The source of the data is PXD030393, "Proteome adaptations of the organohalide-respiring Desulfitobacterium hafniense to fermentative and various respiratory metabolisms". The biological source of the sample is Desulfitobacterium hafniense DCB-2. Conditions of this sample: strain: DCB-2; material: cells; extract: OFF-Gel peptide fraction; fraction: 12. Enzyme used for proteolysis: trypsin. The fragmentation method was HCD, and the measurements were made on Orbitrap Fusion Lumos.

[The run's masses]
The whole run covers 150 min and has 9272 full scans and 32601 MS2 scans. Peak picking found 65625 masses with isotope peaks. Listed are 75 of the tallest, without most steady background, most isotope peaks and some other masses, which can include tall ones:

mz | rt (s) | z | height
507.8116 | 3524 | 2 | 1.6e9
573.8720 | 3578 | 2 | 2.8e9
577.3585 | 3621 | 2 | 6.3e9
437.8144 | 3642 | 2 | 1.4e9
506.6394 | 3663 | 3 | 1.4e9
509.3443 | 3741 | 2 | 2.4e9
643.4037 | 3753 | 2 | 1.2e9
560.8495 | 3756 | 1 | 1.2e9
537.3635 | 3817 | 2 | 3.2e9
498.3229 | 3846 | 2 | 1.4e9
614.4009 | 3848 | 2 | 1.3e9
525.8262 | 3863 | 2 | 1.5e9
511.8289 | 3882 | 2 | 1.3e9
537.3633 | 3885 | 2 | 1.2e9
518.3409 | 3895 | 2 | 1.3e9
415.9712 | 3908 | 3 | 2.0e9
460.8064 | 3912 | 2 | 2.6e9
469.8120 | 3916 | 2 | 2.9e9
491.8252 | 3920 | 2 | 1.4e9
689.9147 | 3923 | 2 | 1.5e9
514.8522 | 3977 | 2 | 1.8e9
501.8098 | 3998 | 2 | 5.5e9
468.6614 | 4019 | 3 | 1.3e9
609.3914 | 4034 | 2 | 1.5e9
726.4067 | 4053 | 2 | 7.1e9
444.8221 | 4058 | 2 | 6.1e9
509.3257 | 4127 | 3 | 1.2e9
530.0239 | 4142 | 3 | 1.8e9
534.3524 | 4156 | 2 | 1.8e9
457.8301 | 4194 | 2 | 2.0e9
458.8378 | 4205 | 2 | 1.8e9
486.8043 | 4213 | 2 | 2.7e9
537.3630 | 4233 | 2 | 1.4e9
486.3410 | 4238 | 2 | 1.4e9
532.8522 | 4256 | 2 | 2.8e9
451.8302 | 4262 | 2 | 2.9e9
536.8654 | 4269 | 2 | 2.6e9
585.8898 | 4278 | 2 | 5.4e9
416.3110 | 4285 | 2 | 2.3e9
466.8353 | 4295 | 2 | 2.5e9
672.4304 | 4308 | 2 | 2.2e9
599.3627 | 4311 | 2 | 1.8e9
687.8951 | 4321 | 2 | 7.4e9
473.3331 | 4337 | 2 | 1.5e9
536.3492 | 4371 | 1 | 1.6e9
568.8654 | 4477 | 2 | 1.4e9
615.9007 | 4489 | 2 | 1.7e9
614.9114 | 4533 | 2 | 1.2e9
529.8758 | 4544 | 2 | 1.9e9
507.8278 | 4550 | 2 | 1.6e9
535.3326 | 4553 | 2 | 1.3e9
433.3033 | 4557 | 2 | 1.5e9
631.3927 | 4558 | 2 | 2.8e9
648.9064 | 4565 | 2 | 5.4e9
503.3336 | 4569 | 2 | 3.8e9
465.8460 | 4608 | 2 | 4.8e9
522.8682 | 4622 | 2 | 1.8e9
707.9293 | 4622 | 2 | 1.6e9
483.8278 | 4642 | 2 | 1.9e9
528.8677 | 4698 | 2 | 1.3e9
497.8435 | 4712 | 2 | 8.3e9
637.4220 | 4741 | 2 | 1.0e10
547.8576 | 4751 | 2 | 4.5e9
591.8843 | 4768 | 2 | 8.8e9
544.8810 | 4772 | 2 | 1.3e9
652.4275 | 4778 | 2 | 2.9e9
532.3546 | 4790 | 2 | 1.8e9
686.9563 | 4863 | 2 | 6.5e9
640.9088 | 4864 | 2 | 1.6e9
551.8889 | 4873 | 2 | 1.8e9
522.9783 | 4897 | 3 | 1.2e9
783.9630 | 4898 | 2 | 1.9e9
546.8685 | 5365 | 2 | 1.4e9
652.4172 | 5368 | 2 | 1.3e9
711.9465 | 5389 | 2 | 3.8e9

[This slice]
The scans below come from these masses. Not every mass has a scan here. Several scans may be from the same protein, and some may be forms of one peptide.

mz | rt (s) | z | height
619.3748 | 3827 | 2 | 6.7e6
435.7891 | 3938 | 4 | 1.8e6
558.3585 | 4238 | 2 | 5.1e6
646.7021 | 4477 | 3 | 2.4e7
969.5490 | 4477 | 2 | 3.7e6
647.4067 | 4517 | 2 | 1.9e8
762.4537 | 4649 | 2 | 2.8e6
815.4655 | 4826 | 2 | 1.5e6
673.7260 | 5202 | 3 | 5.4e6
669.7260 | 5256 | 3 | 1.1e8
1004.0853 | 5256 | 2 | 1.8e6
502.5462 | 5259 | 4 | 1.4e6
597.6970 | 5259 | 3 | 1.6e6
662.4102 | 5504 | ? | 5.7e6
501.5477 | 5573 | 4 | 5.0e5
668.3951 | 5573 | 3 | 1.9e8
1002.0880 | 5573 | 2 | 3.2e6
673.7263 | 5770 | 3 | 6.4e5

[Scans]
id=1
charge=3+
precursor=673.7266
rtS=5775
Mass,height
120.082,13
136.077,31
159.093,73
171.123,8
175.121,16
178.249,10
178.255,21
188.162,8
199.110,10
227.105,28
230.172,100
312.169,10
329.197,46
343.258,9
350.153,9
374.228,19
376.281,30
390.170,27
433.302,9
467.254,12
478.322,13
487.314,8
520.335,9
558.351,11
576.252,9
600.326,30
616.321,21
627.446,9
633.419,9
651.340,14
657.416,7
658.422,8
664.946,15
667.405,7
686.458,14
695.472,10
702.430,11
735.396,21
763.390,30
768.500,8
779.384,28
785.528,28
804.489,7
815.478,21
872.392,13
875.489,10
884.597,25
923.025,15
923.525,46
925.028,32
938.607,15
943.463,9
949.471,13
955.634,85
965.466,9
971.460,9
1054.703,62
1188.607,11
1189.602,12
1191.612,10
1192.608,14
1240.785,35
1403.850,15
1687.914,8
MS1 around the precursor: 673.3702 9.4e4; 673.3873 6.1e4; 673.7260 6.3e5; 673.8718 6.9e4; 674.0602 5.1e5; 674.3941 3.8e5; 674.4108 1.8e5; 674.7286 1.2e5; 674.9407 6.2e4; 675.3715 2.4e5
Sequences that fit:
  [+229.1629]-GSP[+15.9949]EYWVAVVK[+229.1629]PGR (confidence 70%)
From: Large ribosomal subunit protein uL16 (rplP, B8G1X3), if the peptide is right
Assigned peaks: intact tag 230.172, y7 955.634, imm W 159.093, y8 1054.703, y3 329.197, y9 1240.785, imm Y 136.077, b5 779.384, y5 785.528, y6 884.597, b4 616.321, b2 374.228, y1 175.121, b13(2+) 923.025, y10 1403.850, y7-NH3 938.607, y4 686.458, y7(2+) 478.322, y10(2+) 702.430, y3-NH3 312.169, internal-AVVK[+229.1629] 627.446, b6 965.466, internal-YW 350.153, y5-NH3 768.500

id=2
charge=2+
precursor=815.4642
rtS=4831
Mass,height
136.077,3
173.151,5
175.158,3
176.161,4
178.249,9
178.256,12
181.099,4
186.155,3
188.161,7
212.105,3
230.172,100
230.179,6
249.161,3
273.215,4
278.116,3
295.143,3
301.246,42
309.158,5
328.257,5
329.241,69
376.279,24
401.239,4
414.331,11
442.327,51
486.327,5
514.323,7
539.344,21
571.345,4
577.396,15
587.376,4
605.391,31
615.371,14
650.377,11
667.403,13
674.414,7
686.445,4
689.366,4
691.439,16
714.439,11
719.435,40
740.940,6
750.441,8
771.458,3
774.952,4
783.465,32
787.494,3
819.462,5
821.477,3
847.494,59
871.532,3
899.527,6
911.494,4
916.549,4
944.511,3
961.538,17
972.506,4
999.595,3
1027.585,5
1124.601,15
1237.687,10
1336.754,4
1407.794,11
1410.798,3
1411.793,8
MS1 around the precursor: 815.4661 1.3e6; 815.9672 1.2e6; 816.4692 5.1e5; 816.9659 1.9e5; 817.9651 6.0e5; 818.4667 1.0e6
Sequences that fit:
  [+229.1629]-VIYNPM[+15.9949]QYK[+229.1629] (confidence 99%)
From: tRNA (guanine-N(7)-)-methyltransferase (trmB, B8G1D7)
Assigned peaks: intact tag 230.172, b1 329.241, y5-CH4SO 847.494, b2 442.327, a1 301.246, b4 719.435, parent-CH4SO(2+) 783.465, b3 605.391, y1 376.279, y2 539.344, y6-CH4SO 961.538, a4 691.439, y7-CH4SO 1124.601, a3 577.396, y3 667.403, y3-NH3 650.377, a2 414.331, y8-CH4SO 1237.687, y4-CH4SO 750.441, b6-CH4SO 899.527, b7-CH4SO 1027.585, y5 911.494, b3-H2O 587.376, internal-YN 278.116, imm Y 136.077, internal-NP 212.105

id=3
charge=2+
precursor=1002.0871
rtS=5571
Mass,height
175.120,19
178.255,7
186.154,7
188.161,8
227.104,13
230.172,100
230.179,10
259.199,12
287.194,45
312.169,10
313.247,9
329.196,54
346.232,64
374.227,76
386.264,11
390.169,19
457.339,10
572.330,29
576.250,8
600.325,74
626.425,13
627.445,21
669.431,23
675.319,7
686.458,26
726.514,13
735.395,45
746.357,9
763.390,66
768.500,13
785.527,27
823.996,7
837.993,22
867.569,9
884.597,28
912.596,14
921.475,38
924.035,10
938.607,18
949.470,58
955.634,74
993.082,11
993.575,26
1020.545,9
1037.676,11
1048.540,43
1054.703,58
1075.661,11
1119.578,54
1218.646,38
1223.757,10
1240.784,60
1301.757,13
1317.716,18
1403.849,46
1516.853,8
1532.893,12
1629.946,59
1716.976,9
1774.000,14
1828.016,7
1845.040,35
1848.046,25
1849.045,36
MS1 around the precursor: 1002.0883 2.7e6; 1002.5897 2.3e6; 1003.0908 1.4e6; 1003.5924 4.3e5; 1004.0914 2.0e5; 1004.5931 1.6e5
Sequences that fit:
  [+229.1629]-GSPEYWVAVVK[+229.1629]PGR (confidence 99%)
From: Large ribosomal subunit protein uL16 (rplP, B8G1X3)
Assigned peaks: intact tag 230.172, b2 374.227, y7 955.634, b4 600.325, b5 763.390, a2 346.232, y9 1240.784, y12 1629.946, y8 1054.703, b6 949.470, y3 329.196, b8 1119.578, y10 1403.849, a5 735.395, b1 287.194, b7 1048.540, b9 1218.646, a6 921.475, a4 572.330, y6 884.597, y5 785.527, y4 686.458, parent-NH3(2+) 993.575, y4-NH3 669.431, b11(2+) 837.993, internal-AVVK[+229.1629] 627.445, y1 175.120, internal-PEY 390.169, y7-NH3 938.607, b10 1317.716, y5-NH3 768.500, internal-PE 227.104, a1 259.199, y11 1532.893, y8-NH3 1037.676, parent-H2O(2+) 993.082, internal-VK[+229.1629] 457.339, y9-NH3 1223.757, y3-NH3 312.169, internal-PEYWVA 746.357, a7 1020.545, y6-NH3 867.569, y13 1716.976, internal-PEYW 576.250, internal-PEYWV 675.319

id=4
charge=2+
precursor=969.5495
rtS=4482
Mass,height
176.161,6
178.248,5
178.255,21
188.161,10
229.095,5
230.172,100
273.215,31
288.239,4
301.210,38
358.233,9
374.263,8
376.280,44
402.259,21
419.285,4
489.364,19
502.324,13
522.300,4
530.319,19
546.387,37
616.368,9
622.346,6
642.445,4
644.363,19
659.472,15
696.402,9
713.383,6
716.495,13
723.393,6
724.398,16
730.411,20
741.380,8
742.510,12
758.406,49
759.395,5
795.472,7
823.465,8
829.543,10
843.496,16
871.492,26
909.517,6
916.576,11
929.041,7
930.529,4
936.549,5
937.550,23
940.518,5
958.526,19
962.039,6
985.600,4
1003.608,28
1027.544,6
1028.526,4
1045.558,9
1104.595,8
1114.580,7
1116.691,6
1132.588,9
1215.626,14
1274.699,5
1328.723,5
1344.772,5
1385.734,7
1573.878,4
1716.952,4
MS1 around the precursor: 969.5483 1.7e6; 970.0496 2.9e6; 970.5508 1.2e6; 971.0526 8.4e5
Sequences that fit:
  [+229.1629]-ATQNNISSSM[+15.9949]IGLK[+229.1629] (confidence 99%)
From: Outer membrane efflux protein (Dhaf_4479, B8FWI2)
Assigned peaks: intact tag 230.172, b5 758.406, y1 376.280, b1 301.210, y3 546.387, a1 273.215, y8-CH4SO 1003.608, b6 871.492, parent-CH4SO(2+) 937.550, b2 402.259, a5 730.411, b4 644.363, b7 958.526, b3 530.319, y2 489.364, a6 843.496, y4 659.472, b10-CH4SO 1215.626, a3 502.324, y5-CH4SO 742.510, y7-CH4SO 916.576, y6-CH4SO 829.543, a4 616.368, b8 1045.558, b9 1132.588, b5-NH3 741.380, a9 1104.595, a2 374.263, b12-CH4SO 1385.734, b9-H2O 1114.580, b8-H2O 1027.544, y9-CH4SO 1116.691, internal-NN 229.095, b7-H2O 940.518, b8-NH3 1028.526, a7 930.529, y4-NH3 642.445

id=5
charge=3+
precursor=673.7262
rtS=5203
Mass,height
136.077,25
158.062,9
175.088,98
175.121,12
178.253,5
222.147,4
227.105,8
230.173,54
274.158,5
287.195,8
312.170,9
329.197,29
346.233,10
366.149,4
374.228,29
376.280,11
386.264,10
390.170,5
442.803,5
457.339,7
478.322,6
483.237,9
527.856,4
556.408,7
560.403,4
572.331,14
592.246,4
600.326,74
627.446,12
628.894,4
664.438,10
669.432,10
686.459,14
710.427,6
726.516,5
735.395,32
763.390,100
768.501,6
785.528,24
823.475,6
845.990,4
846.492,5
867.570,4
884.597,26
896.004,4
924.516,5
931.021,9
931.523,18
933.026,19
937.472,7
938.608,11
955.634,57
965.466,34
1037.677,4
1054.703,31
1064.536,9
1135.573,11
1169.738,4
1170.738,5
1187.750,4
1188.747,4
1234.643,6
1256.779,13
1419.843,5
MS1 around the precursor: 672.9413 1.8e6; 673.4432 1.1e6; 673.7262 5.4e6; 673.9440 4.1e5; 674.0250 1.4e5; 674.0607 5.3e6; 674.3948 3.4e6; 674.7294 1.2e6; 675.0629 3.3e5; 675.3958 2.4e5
Against scan 3, the neutral mass is about 16.00 Da heavier. Recurring here: that scan's b5, y1, y3, y4, y5, y6, y7 and y8. Moved by the same mass, divided by the ion's charge: that scan's b6 to 965.466, b7 to 1064.536, b8 to 1135.573, b9 to 1234.643, b11(2+) to 845.990.
Sequences that fit:
  [+229.1629]-GSPEYW[+15.9949]VAVVK[+229.1629]PGR (confidence 90%)
From: Large ribosomal subunit protein uL16 (rplP, B8G1X3)
Assigned peaks: b5 763.390, b4 600.326, y7 955.634, intact tag 230.173, b6 965.466, a5 735.395, y8 1054.703, b2 374.228, y3 329.197, y6 884.597, imm Y 136.077, y5 785.528, a4 572.331, y4 686.459, y9 1256.779, internal-AVVK[+229.1629] 627.446, y1 175.121, b8 1135.573, y7-NH3 938.608, a2 346.233, y4-NH3 669.432, y3-NH3 312.170, b7 1064.536, internal-PE 227.105, b1 287.195, a6 937.472, internal-VK[+229.1629] 457.339, internal-VVK[+229.1629] 556.408, y12(2+) 823.475, y10(2+) 710.427, y7(2+) 478.322, y5-NH3 768.501, b9 1234.643, b11(2+) iso1 846.492, y6(2+) 442.803, internal-PEY 390.170, y10 1419.843, internal-YW[+15.9949] 366.149, y9(2+) 628.894, y6-NH3 867.570, internal-PEYW[+15.9949] 592.246, y8-NH3 1037.677, y8(2+) 527.856, b11(2+) 845.990

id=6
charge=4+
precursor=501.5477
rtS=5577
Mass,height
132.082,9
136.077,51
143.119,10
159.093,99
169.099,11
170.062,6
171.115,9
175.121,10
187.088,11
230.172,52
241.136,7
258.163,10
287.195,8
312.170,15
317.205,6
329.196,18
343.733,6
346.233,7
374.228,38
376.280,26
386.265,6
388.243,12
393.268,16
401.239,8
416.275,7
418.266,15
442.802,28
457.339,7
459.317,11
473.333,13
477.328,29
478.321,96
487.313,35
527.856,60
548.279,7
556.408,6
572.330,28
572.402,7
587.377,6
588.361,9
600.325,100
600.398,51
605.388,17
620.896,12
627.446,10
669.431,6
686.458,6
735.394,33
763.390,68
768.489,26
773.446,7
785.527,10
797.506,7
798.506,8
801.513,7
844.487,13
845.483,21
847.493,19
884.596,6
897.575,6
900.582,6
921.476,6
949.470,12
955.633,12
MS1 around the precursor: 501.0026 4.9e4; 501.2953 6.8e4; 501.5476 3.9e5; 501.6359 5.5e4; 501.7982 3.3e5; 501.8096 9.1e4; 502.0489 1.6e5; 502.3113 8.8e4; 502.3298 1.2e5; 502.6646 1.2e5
The same neutral mass as scan 3, at another charge and at about the same time. The peaks in common include scan 3's b5, b6, y1, y3, y4, y5, y6 and y7.
Sequences that fit:
  [+229.1629]-GSPEYWVAVVK[+229.1629]PGR (confidence 99%)
From: Large ribosomal subunit protein uL16 (rplP, B8G1X3)
Assigned peaks: b4 600.325, imm W 159.093, y7(2+) 478.321, b5 763.390, y8(2+) 527.856, intact tag 230.172, imm Y 136.077, b2 374.228, a5 735.394, y6(2+) 442.802, a4 572.330, y3 329.196, y5(2+) 393.268, y3-NH3 312.170, y9(2+) 620.896, b6 949.470, y7 955.633, internal-VA-CO 143.119, y1 175.121, internal-AVVK[+229.1629] 627.446, y5 785.527, internal-VA 171.115, b1 287.195, a2 346.233, internal-VK[+229.1629] 457.339, y4-NH3 669.431, y6 884.596, y4(2+) 343.733, internal-VVK[+229.1629] 556.408, a6 921.476, y4 686.458

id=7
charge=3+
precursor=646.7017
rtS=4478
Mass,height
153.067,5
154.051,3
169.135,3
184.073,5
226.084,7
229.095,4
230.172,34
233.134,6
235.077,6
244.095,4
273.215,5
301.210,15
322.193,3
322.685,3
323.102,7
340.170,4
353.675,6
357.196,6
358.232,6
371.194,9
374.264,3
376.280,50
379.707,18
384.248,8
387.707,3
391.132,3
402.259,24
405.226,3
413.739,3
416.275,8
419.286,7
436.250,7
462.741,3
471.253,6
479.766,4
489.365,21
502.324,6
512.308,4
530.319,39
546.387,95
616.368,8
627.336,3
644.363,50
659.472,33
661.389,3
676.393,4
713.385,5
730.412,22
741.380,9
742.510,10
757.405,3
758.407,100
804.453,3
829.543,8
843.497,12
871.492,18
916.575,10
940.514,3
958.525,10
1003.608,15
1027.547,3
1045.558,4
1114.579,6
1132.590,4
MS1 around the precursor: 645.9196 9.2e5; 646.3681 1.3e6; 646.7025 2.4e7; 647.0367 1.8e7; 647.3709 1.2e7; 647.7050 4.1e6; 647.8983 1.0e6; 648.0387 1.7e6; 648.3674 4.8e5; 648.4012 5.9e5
The same neutral mass as scan 4, at another charge and at about the same time. Recurring here: that scan's b6, b7, b8, b9, y1, y2, y3 and y4.
Sequences that fit:
  [+229.1629]-ATQNNISSSM[+15.9949]IGLK[+229.1629] (confidence 99%)
From: Outer membrane efflux protein (Dhaf_4479, B8FWI2)
Assigned peaks: b5 758.407, y3 546.387, b4 644.363, y1 376.280, b3 530.319, intact tag 230.172, y4 659.472, b2 402.259, a5 730.412, y2 489.365, b6 871.492, b1 301.210, y8-CH4SO 1003.608, a6 843.497, b7 958.525, y5-CH4SO 742.510, y7-CH4SO 916.575, b5-NH3 741.380, y6-CH4SO 829.543, a4 616.368, b2-H2O 384.248, internal-SM[+15.9949] 235.077, a3 502.324, b9-H2O 1114.579, a1 273.215, b9 1132.590, b8 1045.558, b3-H2O 512.308, internal-NN 229.095, b7-H2O 940.514, b8-H2O 1027.547, a2 374.264, b4-NH3 627.336

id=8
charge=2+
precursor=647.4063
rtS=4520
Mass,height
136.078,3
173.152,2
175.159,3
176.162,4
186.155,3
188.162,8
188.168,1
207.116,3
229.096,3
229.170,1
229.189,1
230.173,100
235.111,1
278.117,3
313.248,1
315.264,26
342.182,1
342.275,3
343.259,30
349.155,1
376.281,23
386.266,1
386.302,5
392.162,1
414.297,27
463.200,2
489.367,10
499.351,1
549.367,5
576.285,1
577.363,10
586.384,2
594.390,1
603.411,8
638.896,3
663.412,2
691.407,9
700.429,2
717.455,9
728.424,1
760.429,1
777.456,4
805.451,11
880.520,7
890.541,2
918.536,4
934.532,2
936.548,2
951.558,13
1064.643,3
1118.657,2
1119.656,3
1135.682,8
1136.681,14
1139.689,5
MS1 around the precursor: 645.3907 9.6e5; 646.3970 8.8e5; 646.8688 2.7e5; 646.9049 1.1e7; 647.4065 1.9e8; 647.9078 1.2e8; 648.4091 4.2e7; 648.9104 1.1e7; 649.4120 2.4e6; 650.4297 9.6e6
Sequences that fit:
  [+229.1629]-IAYNNLK[+229.1629] (confidence 99%)
From: Outer membrane efflux protein (Dhaf_4479, B8FWI2)
Assigned peaks: intact tag 230.173, b1 343.259, b2 414.297, a1 315.264, y1 376.281, y6 951.558, b5 805.451, y2 489.367, b3 577.363, b4 691.407, y4 717.455, y3 603.411, y5 880.520, a2 386.302, a3 549.367, a5 777.456, b6 918.536, parent-NH3(2+) 638.896, internal-AY-CO 207.116, imm Y 136.078, internal-YN 278.117, internal-NN 229.096, a4 663.412, a6 890.541, y4-NH3 700.429, y6-NH3 934.532, internal-AYNN 463.200, y3-NH3 586.384, internal-YNN 392.162, internal-AY 235.111, internal-NNL 342.182, internal-AYN 349.155

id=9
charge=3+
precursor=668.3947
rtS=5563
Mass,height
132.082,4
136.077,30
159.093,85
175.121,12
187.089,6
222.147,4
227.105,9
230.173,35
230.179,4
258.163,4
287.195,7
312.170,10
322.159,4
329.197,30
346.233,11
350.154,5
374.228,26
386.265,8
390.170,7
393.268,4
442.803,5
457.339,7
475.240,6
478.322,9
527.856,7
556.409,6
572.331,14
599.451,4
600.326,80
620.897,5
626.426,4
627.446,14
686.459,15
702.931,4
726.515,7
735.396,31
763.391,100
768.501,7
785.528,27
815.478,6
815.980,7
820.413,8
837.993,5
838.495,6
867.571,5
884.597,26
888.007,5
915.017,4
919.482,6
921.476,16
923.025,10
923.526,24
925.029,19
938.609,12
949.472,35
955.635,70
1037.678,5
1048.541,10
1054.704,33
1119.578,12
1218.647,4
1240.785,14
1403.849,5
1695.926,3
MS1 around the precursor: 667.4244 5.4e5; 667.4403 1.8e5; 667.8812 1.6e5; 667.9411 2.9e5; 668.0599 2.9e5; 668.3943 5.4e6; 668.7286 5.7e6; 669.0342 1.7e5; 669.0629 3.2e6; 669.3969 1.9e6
The same neutral mass as scan 6, in a different charge state and at about the same time. The peaks in common include scan 6's y5, y5(2+), y6, y6(2+), y7, y7(2+), y8(2+) and y9(2+).
Sequences that fit:
  [+229.1629]-GSPEYWVAVVK[+229.1629]PGR (confidence 99%)
From: Large ribosomal subunit protein uL16 (rplP, B8G1X3)
Assigned peaks: b5 763.391, imm W 159.093, b4 600.326, y7 955.635, intact tag 230.173, b6 949.472, y8 1054.704, a5 735.396, y3 329.197, imm Y 136.077, y5 785.528, y6 884.597, b2 374.228, a6 921.476, y4 686.459, a4 572.331, y9 1240.785, internal-AVVK[+229.1629] 627.446, y7-NH3 938.609, y1 175.121, b8 1119.578, a2 346.233, b7 1048.541, y3-NH3 312.170, internal-PE 227.105, y7(2+) 478.322, b1 287.195, y8(2+) 527.856, internal-PEY 390.170, y12(2+) iso1 815.980, y5-NH3 768.501, internal-VK[+229.1629] 457.339, internal-VVK[+229.1629] 556.409, y12(2+) 815.478, b11(2+) iso1 838.495, y6(2+) 442.803, y6-NH3 867.571, internal-YW 350.154, b11(2+) 837.993, y10 1403.849, y8-NH3 1037.678, y9(2+) 620.897, b9 1218.647, y5(2+) 393.268, internal-YW-CO 322.159

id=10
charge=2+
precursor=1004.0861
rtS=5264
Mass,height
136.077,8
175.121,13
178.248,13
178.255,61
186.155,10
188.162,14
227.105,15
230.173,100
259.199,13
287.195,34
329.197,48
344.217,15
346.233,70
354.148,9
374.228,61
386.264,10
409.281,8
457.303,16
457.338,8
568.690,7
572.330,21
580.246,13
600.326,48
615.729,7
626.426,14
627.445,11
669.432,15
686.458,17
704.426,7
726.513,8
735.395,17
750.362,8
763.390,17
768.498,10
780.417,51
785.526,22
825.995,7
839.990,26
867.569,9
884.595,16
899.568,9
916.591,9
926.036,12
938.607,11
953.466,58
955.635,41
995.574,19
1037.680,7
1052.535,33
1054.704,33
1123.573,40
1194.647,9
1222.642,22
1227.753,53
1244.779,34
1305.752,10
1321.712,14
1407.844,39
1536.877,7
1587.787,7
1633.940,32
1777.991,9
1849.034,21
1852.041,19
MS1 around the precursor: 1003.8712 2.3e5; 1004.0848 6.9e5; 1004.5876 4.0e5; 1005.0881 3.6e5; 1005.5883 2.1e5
Against scan 9, the neutral mass is about 4.00 Da heavier. Shared peaks include scan 9's b5, y1, y3, y4, y5, y6, y7 and y8. Moved by the same mass, divided by the ion's charge: that scan's b6 to 953.466, b7 to 1052.535, b8 to 1123.573, b9 to 1222.642, b11(2+) to 839.990.
Sequences that fit:
  [+229.1629]-GSPEYW[+3.9949]VAVVK[+229.1629]PGR (confidence 90%)
From: Large ribosomal subunit protein uL16 (rplP, B8G1X3)
Assigned peaks: intact tag 230.173, a2 346.233, b2 374.228, b6 953.466, y9-NH3 1227.753, y3 329.197, b4 600.326, y7 955.635, b8 1123.573, y10 1407.844, y9 1244.779, b1 287.195, y8 1054.704, b7 1052.535, y12 1633.940, b11(2+) 839.990, y5 785.526, b9 1222.642, a4 572.330, parent-NH3(2+) 995.574, b5 763.390, a5 735.395, y4 686.458, y6 884.595, internal-PE 227.105, y4-NH3 669.432, b10 1321.712, y1 175.121, a1 259.199, internal-PEYW[+3.9949] 580.246, internal-AVVK[+229.1629] 627.445, y7-NH3 938.607, y5-NH3 768.498, y6-NH3 867.569, a9 1194.647, internal-YW[+3.9949] 354.148, internal-VK[+229.1629] 457.338, imm Y 136.077, y10(2+) 704.426, y11 1536.877, y8-NH3 1037.680

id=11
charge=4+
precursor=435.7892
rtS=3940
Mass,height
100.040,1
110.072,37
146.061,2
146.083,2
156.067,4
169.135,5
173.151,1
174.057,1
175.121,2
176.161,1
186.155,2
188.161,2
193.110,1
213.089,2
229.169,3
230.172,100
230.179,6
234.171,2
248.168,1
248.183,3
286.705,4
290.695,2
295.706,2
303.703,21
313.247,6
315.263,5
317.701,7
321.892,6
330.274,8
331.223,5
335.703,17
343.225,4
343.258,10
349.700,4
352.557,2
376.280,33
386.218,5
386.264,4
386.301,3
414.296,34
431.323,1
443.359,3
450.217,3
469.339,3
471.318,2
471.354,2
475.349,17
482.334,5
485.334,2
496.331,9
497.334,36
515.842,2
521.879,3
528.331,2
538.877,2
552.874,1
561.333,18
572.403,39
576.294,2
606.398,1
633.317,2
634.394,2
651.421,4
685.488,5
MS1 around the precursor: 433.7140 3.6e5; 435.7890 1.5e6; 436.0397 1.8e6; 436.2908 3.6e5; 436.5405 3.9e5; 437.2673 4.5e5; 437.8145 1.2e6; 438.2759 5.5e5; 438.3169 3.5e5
Sequences that fit:
  [+229.1629]-LAM[+15.9949]HK[+229.1629]LPVK[+229.1629] (confidence 99%)
From: Large ribosomal subunit protein uL16 (rplP, B8G1X3)
Assigned peaks: intact tag 230.172, y3 572.403, imm H 110.072, b3-CH4SO 497.334, b2 414.296, y1 376.280, b3 561.333, y2 475.349, b1 343.258, a1 315.263, y4 685.488, y3(2+) 286.705, b4(2+) 349.700, y5(2+) 521.879, internal-K[+229.1629]L-CO 443.359, a2 386.301, b5(3+) 352.557, internal-K[+229.1629]L 471.354, y6(4+) 295.706, b5(2+) 528.331, b4-CH4SO 634.394

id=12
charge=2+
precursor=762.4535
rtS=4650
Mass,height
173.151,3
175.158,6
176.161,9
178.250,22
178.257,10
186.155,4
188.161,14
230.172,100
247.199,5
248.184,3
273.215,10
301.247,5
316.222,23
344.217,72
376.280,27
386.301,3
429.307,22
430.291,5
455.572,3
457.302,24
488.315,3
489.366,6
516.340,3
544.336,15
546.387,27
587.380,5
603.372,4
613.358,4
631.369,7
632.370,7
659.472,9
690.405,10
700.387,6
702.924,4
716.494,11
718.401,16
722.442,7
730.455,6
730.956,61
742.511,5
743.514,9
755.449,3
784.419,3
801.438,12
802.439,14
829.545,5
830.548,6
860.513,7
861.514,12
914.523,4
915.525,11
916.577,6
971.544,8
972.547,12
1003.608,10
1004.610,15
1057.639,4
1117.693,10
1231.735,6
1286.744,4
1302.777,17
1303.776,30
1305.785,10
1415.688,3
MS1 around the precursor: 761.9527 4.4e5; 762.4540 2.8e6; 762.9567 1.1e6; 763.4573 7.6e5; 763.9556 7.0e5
Against scan 7, this peptide measures about 414.19 Da lighter. The peaks in common include scan 7's y1, y2, y3 and y4. Moved by the same mass: that scan's b5 to 344.217 (b1 here), b6 to 457.302 (b2 here), b7 to 544.336 (b3 here), b8 to 631.369 (b4 here), b9 to 718.401 (b5 here).
Sequences that fit:
  [+229.1629]-NISSSM[+15.9949]IGLK[+229.1629] (confidence 99%)
From: Outer membrane efflux protein (Dhaf_4479, B8FWI2)
Assigned peaks: intact tag 230.172, b1 344.217, y1 376.280, y3 546.387, b2 457.302, a1 316.222, a2 429.307, b5 718.401, b3 544.336, b6-CH4SO 801.438, y8-CH4SO 1003.608, a5 690.405, y4 659.472, b8-CH4SO 971.544, b4 631.369, y2 489.366, b5-H2O 700.387, y7-CH4SO 916.577, parent-CH4SO(2+) 730.455, y5-CH4SO 742.511, y6-CH4SO 829.545, b4-H2O 613.358, a4 603.372, b7-CH4SO 914.523, a3 516.340

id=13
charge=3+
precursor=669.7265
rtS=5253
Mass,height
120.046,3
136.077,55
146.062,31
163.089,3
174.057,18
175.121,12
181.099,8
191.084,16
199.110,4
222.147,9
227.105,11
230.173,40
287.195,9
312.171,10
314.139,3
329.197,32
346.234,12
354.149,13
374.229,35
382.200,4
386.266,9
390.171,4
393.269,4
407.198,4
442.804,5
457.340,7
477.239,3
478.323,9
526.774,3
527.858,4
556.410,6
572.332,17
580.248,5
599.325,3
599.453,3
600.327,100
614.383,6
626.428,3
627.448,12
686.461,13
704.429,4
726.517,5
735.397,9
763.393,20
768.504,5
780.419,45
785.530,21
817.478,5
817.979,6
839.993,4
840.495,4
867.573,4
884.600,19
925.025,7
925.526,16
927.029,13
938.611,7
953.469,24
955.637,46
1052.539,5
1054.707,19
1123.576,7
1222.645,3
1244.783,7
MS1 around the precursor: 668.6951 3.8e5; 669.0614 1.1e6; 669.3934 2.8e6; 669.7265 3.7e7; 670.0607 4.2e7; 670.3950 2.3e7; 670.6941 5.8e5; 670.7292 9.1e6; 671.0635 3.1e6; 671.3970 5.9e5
The same neutral mass as scan 10, at another charge and at about the same time. The peaks in common include scan 10's y3, y4, y5, y6, y7, y8, y9 and y10(2+).
Sequences that fit:
  [+229.1629]-GSPEYW[+3.9949]VAVVK[+229.1629]PGR (confidence 90%)
From: Large ribosomal subunit protein uL16 (rplP, B8G1X3)
Assigned peaks: b4 600.327, imm Y 136.077, y7 955.637, intact tag 230.173, b2 374.229, y3 329.197, b6 953.469, y5 785.530, b5 763.393, y8 1054.707, y6 884.600, a4 572.332, internal-YW[+3.9949] 354.149, y4 686.461, a2 346.234, y1 175.121, internal-AVVK[+229.1629] 627.448, internal-PE 227.105, y3-NH3 312.171, a5 735.397, b1 287.195, y7(2+) 478.323, internal-VK[+229.1629] 457.340, y7-NH3 938.611, b8 1123.576, y9 1244.783, y12(2+) iso1 817.979, internal-VVK[+229.1629] 556.410, y9-NH3(2+) 614.383, y5-NH3 768.504, b7 1052.539, internal-PEYW[+3.9949] 580.248, y6(2+) 442.804, y12(2+) 817.478, y8(2+) 527.858, b11(2+) iso1 840.495, internal-PE-CO 199.110, internal-PEY 390.171, y5(2+) 393.269, y10(2+) 704.429, y6-NH3 867.573, b11(2+) 839.993, b9 1222.645, internal-SPE 314.139

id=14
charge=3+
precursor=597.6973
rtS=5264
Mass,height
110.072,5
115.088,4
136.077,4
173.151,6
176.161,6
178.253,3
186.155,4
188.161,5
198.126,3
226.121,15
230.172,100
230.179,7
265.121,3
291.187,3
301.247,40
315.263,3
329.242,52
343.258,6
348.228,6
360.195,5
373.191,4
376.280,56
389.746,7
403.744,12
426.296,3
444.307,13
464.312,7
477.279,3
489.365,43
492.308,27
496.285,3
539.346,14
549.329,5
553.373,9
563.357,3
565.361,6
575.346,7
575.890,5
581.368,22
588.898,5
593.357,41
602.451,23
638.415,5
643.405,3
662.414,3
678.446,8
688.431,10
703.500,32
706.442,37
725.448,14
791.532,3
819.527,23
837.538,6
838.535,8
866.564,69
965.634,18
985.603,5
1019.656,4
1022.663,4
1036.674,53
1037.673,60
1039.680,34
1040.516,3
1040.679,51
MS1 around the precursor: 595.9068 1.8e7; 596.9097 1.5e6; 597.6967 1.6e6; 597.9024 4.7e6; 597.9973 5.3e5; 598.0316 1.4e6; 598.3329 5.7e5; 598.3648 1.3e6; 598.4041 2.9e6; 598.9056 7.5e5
Sequences that fit:
  [+229.1629]-LTHPQFLSVYK[+229.1629] (confidence 99%)
From: tRNA (guanine-N(7)-)-methyltransferase (trmB, B8G1D7)
Assigned peaks: intact tag 230.172, y1 376.280, b3 581.368, y2 539.346, y4 725.448, b2 444.307, b5(2+) 403.744, a3 553.373, y5 838.535, b1 343.258, imm H 110.072, y3 638.415, y6 985.603, imm Y 136.077, b3(2+) 291.187, a1 315.263, b6(2+) 477.279, b2-H2O 426.296, b3-H2O 563.357

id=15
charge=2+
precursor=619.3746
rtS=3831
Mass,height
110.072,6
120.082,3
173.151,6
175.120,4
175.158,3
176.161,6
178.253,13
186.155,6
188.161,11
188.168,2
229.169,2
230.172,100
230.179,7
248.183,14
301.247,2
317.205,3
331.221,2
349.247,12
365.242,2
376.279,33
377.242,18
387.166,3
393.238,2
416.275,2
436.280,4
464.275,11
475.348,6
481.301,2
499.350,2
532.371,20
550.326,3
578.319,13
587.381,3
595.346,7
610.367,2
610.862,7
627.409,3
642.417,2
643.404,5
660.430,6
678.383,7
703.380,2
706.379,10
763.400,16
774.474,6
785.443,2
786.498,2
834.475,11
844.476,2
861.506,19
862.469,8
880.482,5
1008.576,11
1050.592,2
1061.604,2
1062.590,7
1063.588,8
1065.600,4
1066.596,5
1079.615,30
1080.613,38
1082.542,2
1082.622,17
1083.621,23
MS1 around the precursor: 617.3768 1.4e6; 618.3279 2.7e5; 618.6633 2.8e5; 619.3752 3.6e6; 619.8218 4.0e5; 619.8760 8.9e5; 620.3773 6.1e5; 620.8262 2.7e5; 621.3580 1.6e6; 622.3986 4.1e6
Sequences that fit:
  [+229.1629]-FSNQGVK[+229.1629] (confidence 99%)
From: tRNA (guanine-N(7)-)-methyltransferase (trmB, B8G1D7)
Assigned peaks: intact tag 230.172, y1 376.279, y3 532.371, y6 861.506, b1 377.242, b5 763.400, b3 578.319, a1 349.247, b2 464.275, a6 834.475, b4 706.379, b6 862.469, parent-NH3(2+) 610.862, a4 678.383, y4 660.430, y5 774.474, y2 475.348, y4-NH3 643.404, a2 436.280, internal-SNQG 387.166, a3 550.326, imm F 120.082, y6-NH3 844.476, parent-H2O(2+) 610.367, y4-H2O 642.417

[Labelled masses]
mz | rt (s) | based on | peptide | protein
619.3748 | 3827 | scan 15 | [+229.1629]-FSNQGVK[+229.1629] | trmB
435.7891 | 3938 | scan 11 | [+229.1629]-LAM[+15.9949]HK[+229.1629]LPVK[+229.1629] | rplP
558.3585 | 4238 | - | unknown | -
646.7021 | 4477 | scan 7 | [+229.1629]-ATQNNISSSM[+15.9949]IGLK[+229.1629] | Outer membrane efflux protein (B8FWI2)
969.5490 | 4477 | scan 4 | [+229.1629]-ATQNNISSSM[+15.9949]IGLK[+229.1629] | Outer membrane efflux protein (B8FWI2)
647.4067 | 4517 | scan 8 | [+229.1629]-IAYNNLK[+229.1629] | Outer membrane efflux protein (B8FWI2)
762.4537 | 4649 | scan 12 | [+229.1629]-NISSSM[+15.9949]IGLK[+229.1629] | Outer membrane efflux protein (B8FWI2)
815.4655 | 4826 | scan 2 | [+229.1629]-VIYNPM[+15.9949]QYK[+229.1629] | trmB
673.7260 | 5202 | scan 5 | [+229.1629]-GSPEYW[+15.9949]VAVVK[+229.1629]PGR | rplP
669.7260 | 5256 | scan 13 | [+229.1629]-GSPEYW[+3.9949]VAVVK[+229.1629]PGR | rplP
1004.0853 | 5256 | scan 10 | [+229.1629]-GSPEYW[+3.9949]VAVVK[+229.1629]PGR | rplP
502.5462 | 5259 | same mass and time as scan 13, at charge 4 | [+229.1629]-GSPEYW[+3.9949]VAVVK[+229.1629]PGR | rplP
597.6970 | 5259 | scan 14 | [+229.1629]-LTHPQFLSVYK[+229.1629] | trmB
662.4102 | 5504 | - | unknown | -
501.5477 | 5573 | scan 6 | [+229.1629]-GSPEYWVAVVK[+229.1629]PGR | rplP
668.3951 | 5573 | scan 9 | [+229.1629]-GSPEYWVAVVK[+229.1629]PGR | rplP
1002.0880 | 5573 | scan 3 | [+229.1629]-GSPEYWVAVVK[+229.1629]PGR | rplP
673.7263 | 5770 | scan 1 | [+229.1629]-GSP[+15.9949]EYWVAVVK[+229.1629]PGR (uncertain) | rplP, if the peptide is right

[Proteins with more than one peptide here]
- Scans 2, 14 and 15: 3 peptides of tRNA (guanine-N(7)-)-methyltransferase (trmB, B8G1D7). These scans cover residues 19-27, 129-139 and 196-202 of its 213 residues.
- Scans 3, 5, 6, 9, 10, 11 and 13: 2 peptides of Large ribosomal subunit protein uL16 (rplP, B8G1X3). These scans cover residues 88-101 and 120-128 of its 145 residues. Scan 1 may belong here too.
- Scans 4, 7, 8 and 12: 3 peptides of Outer membrane efflux protein (Dhaf_4479, B8FWI2). These scans cover residues 209-222 and 316-322 of its 395 residues.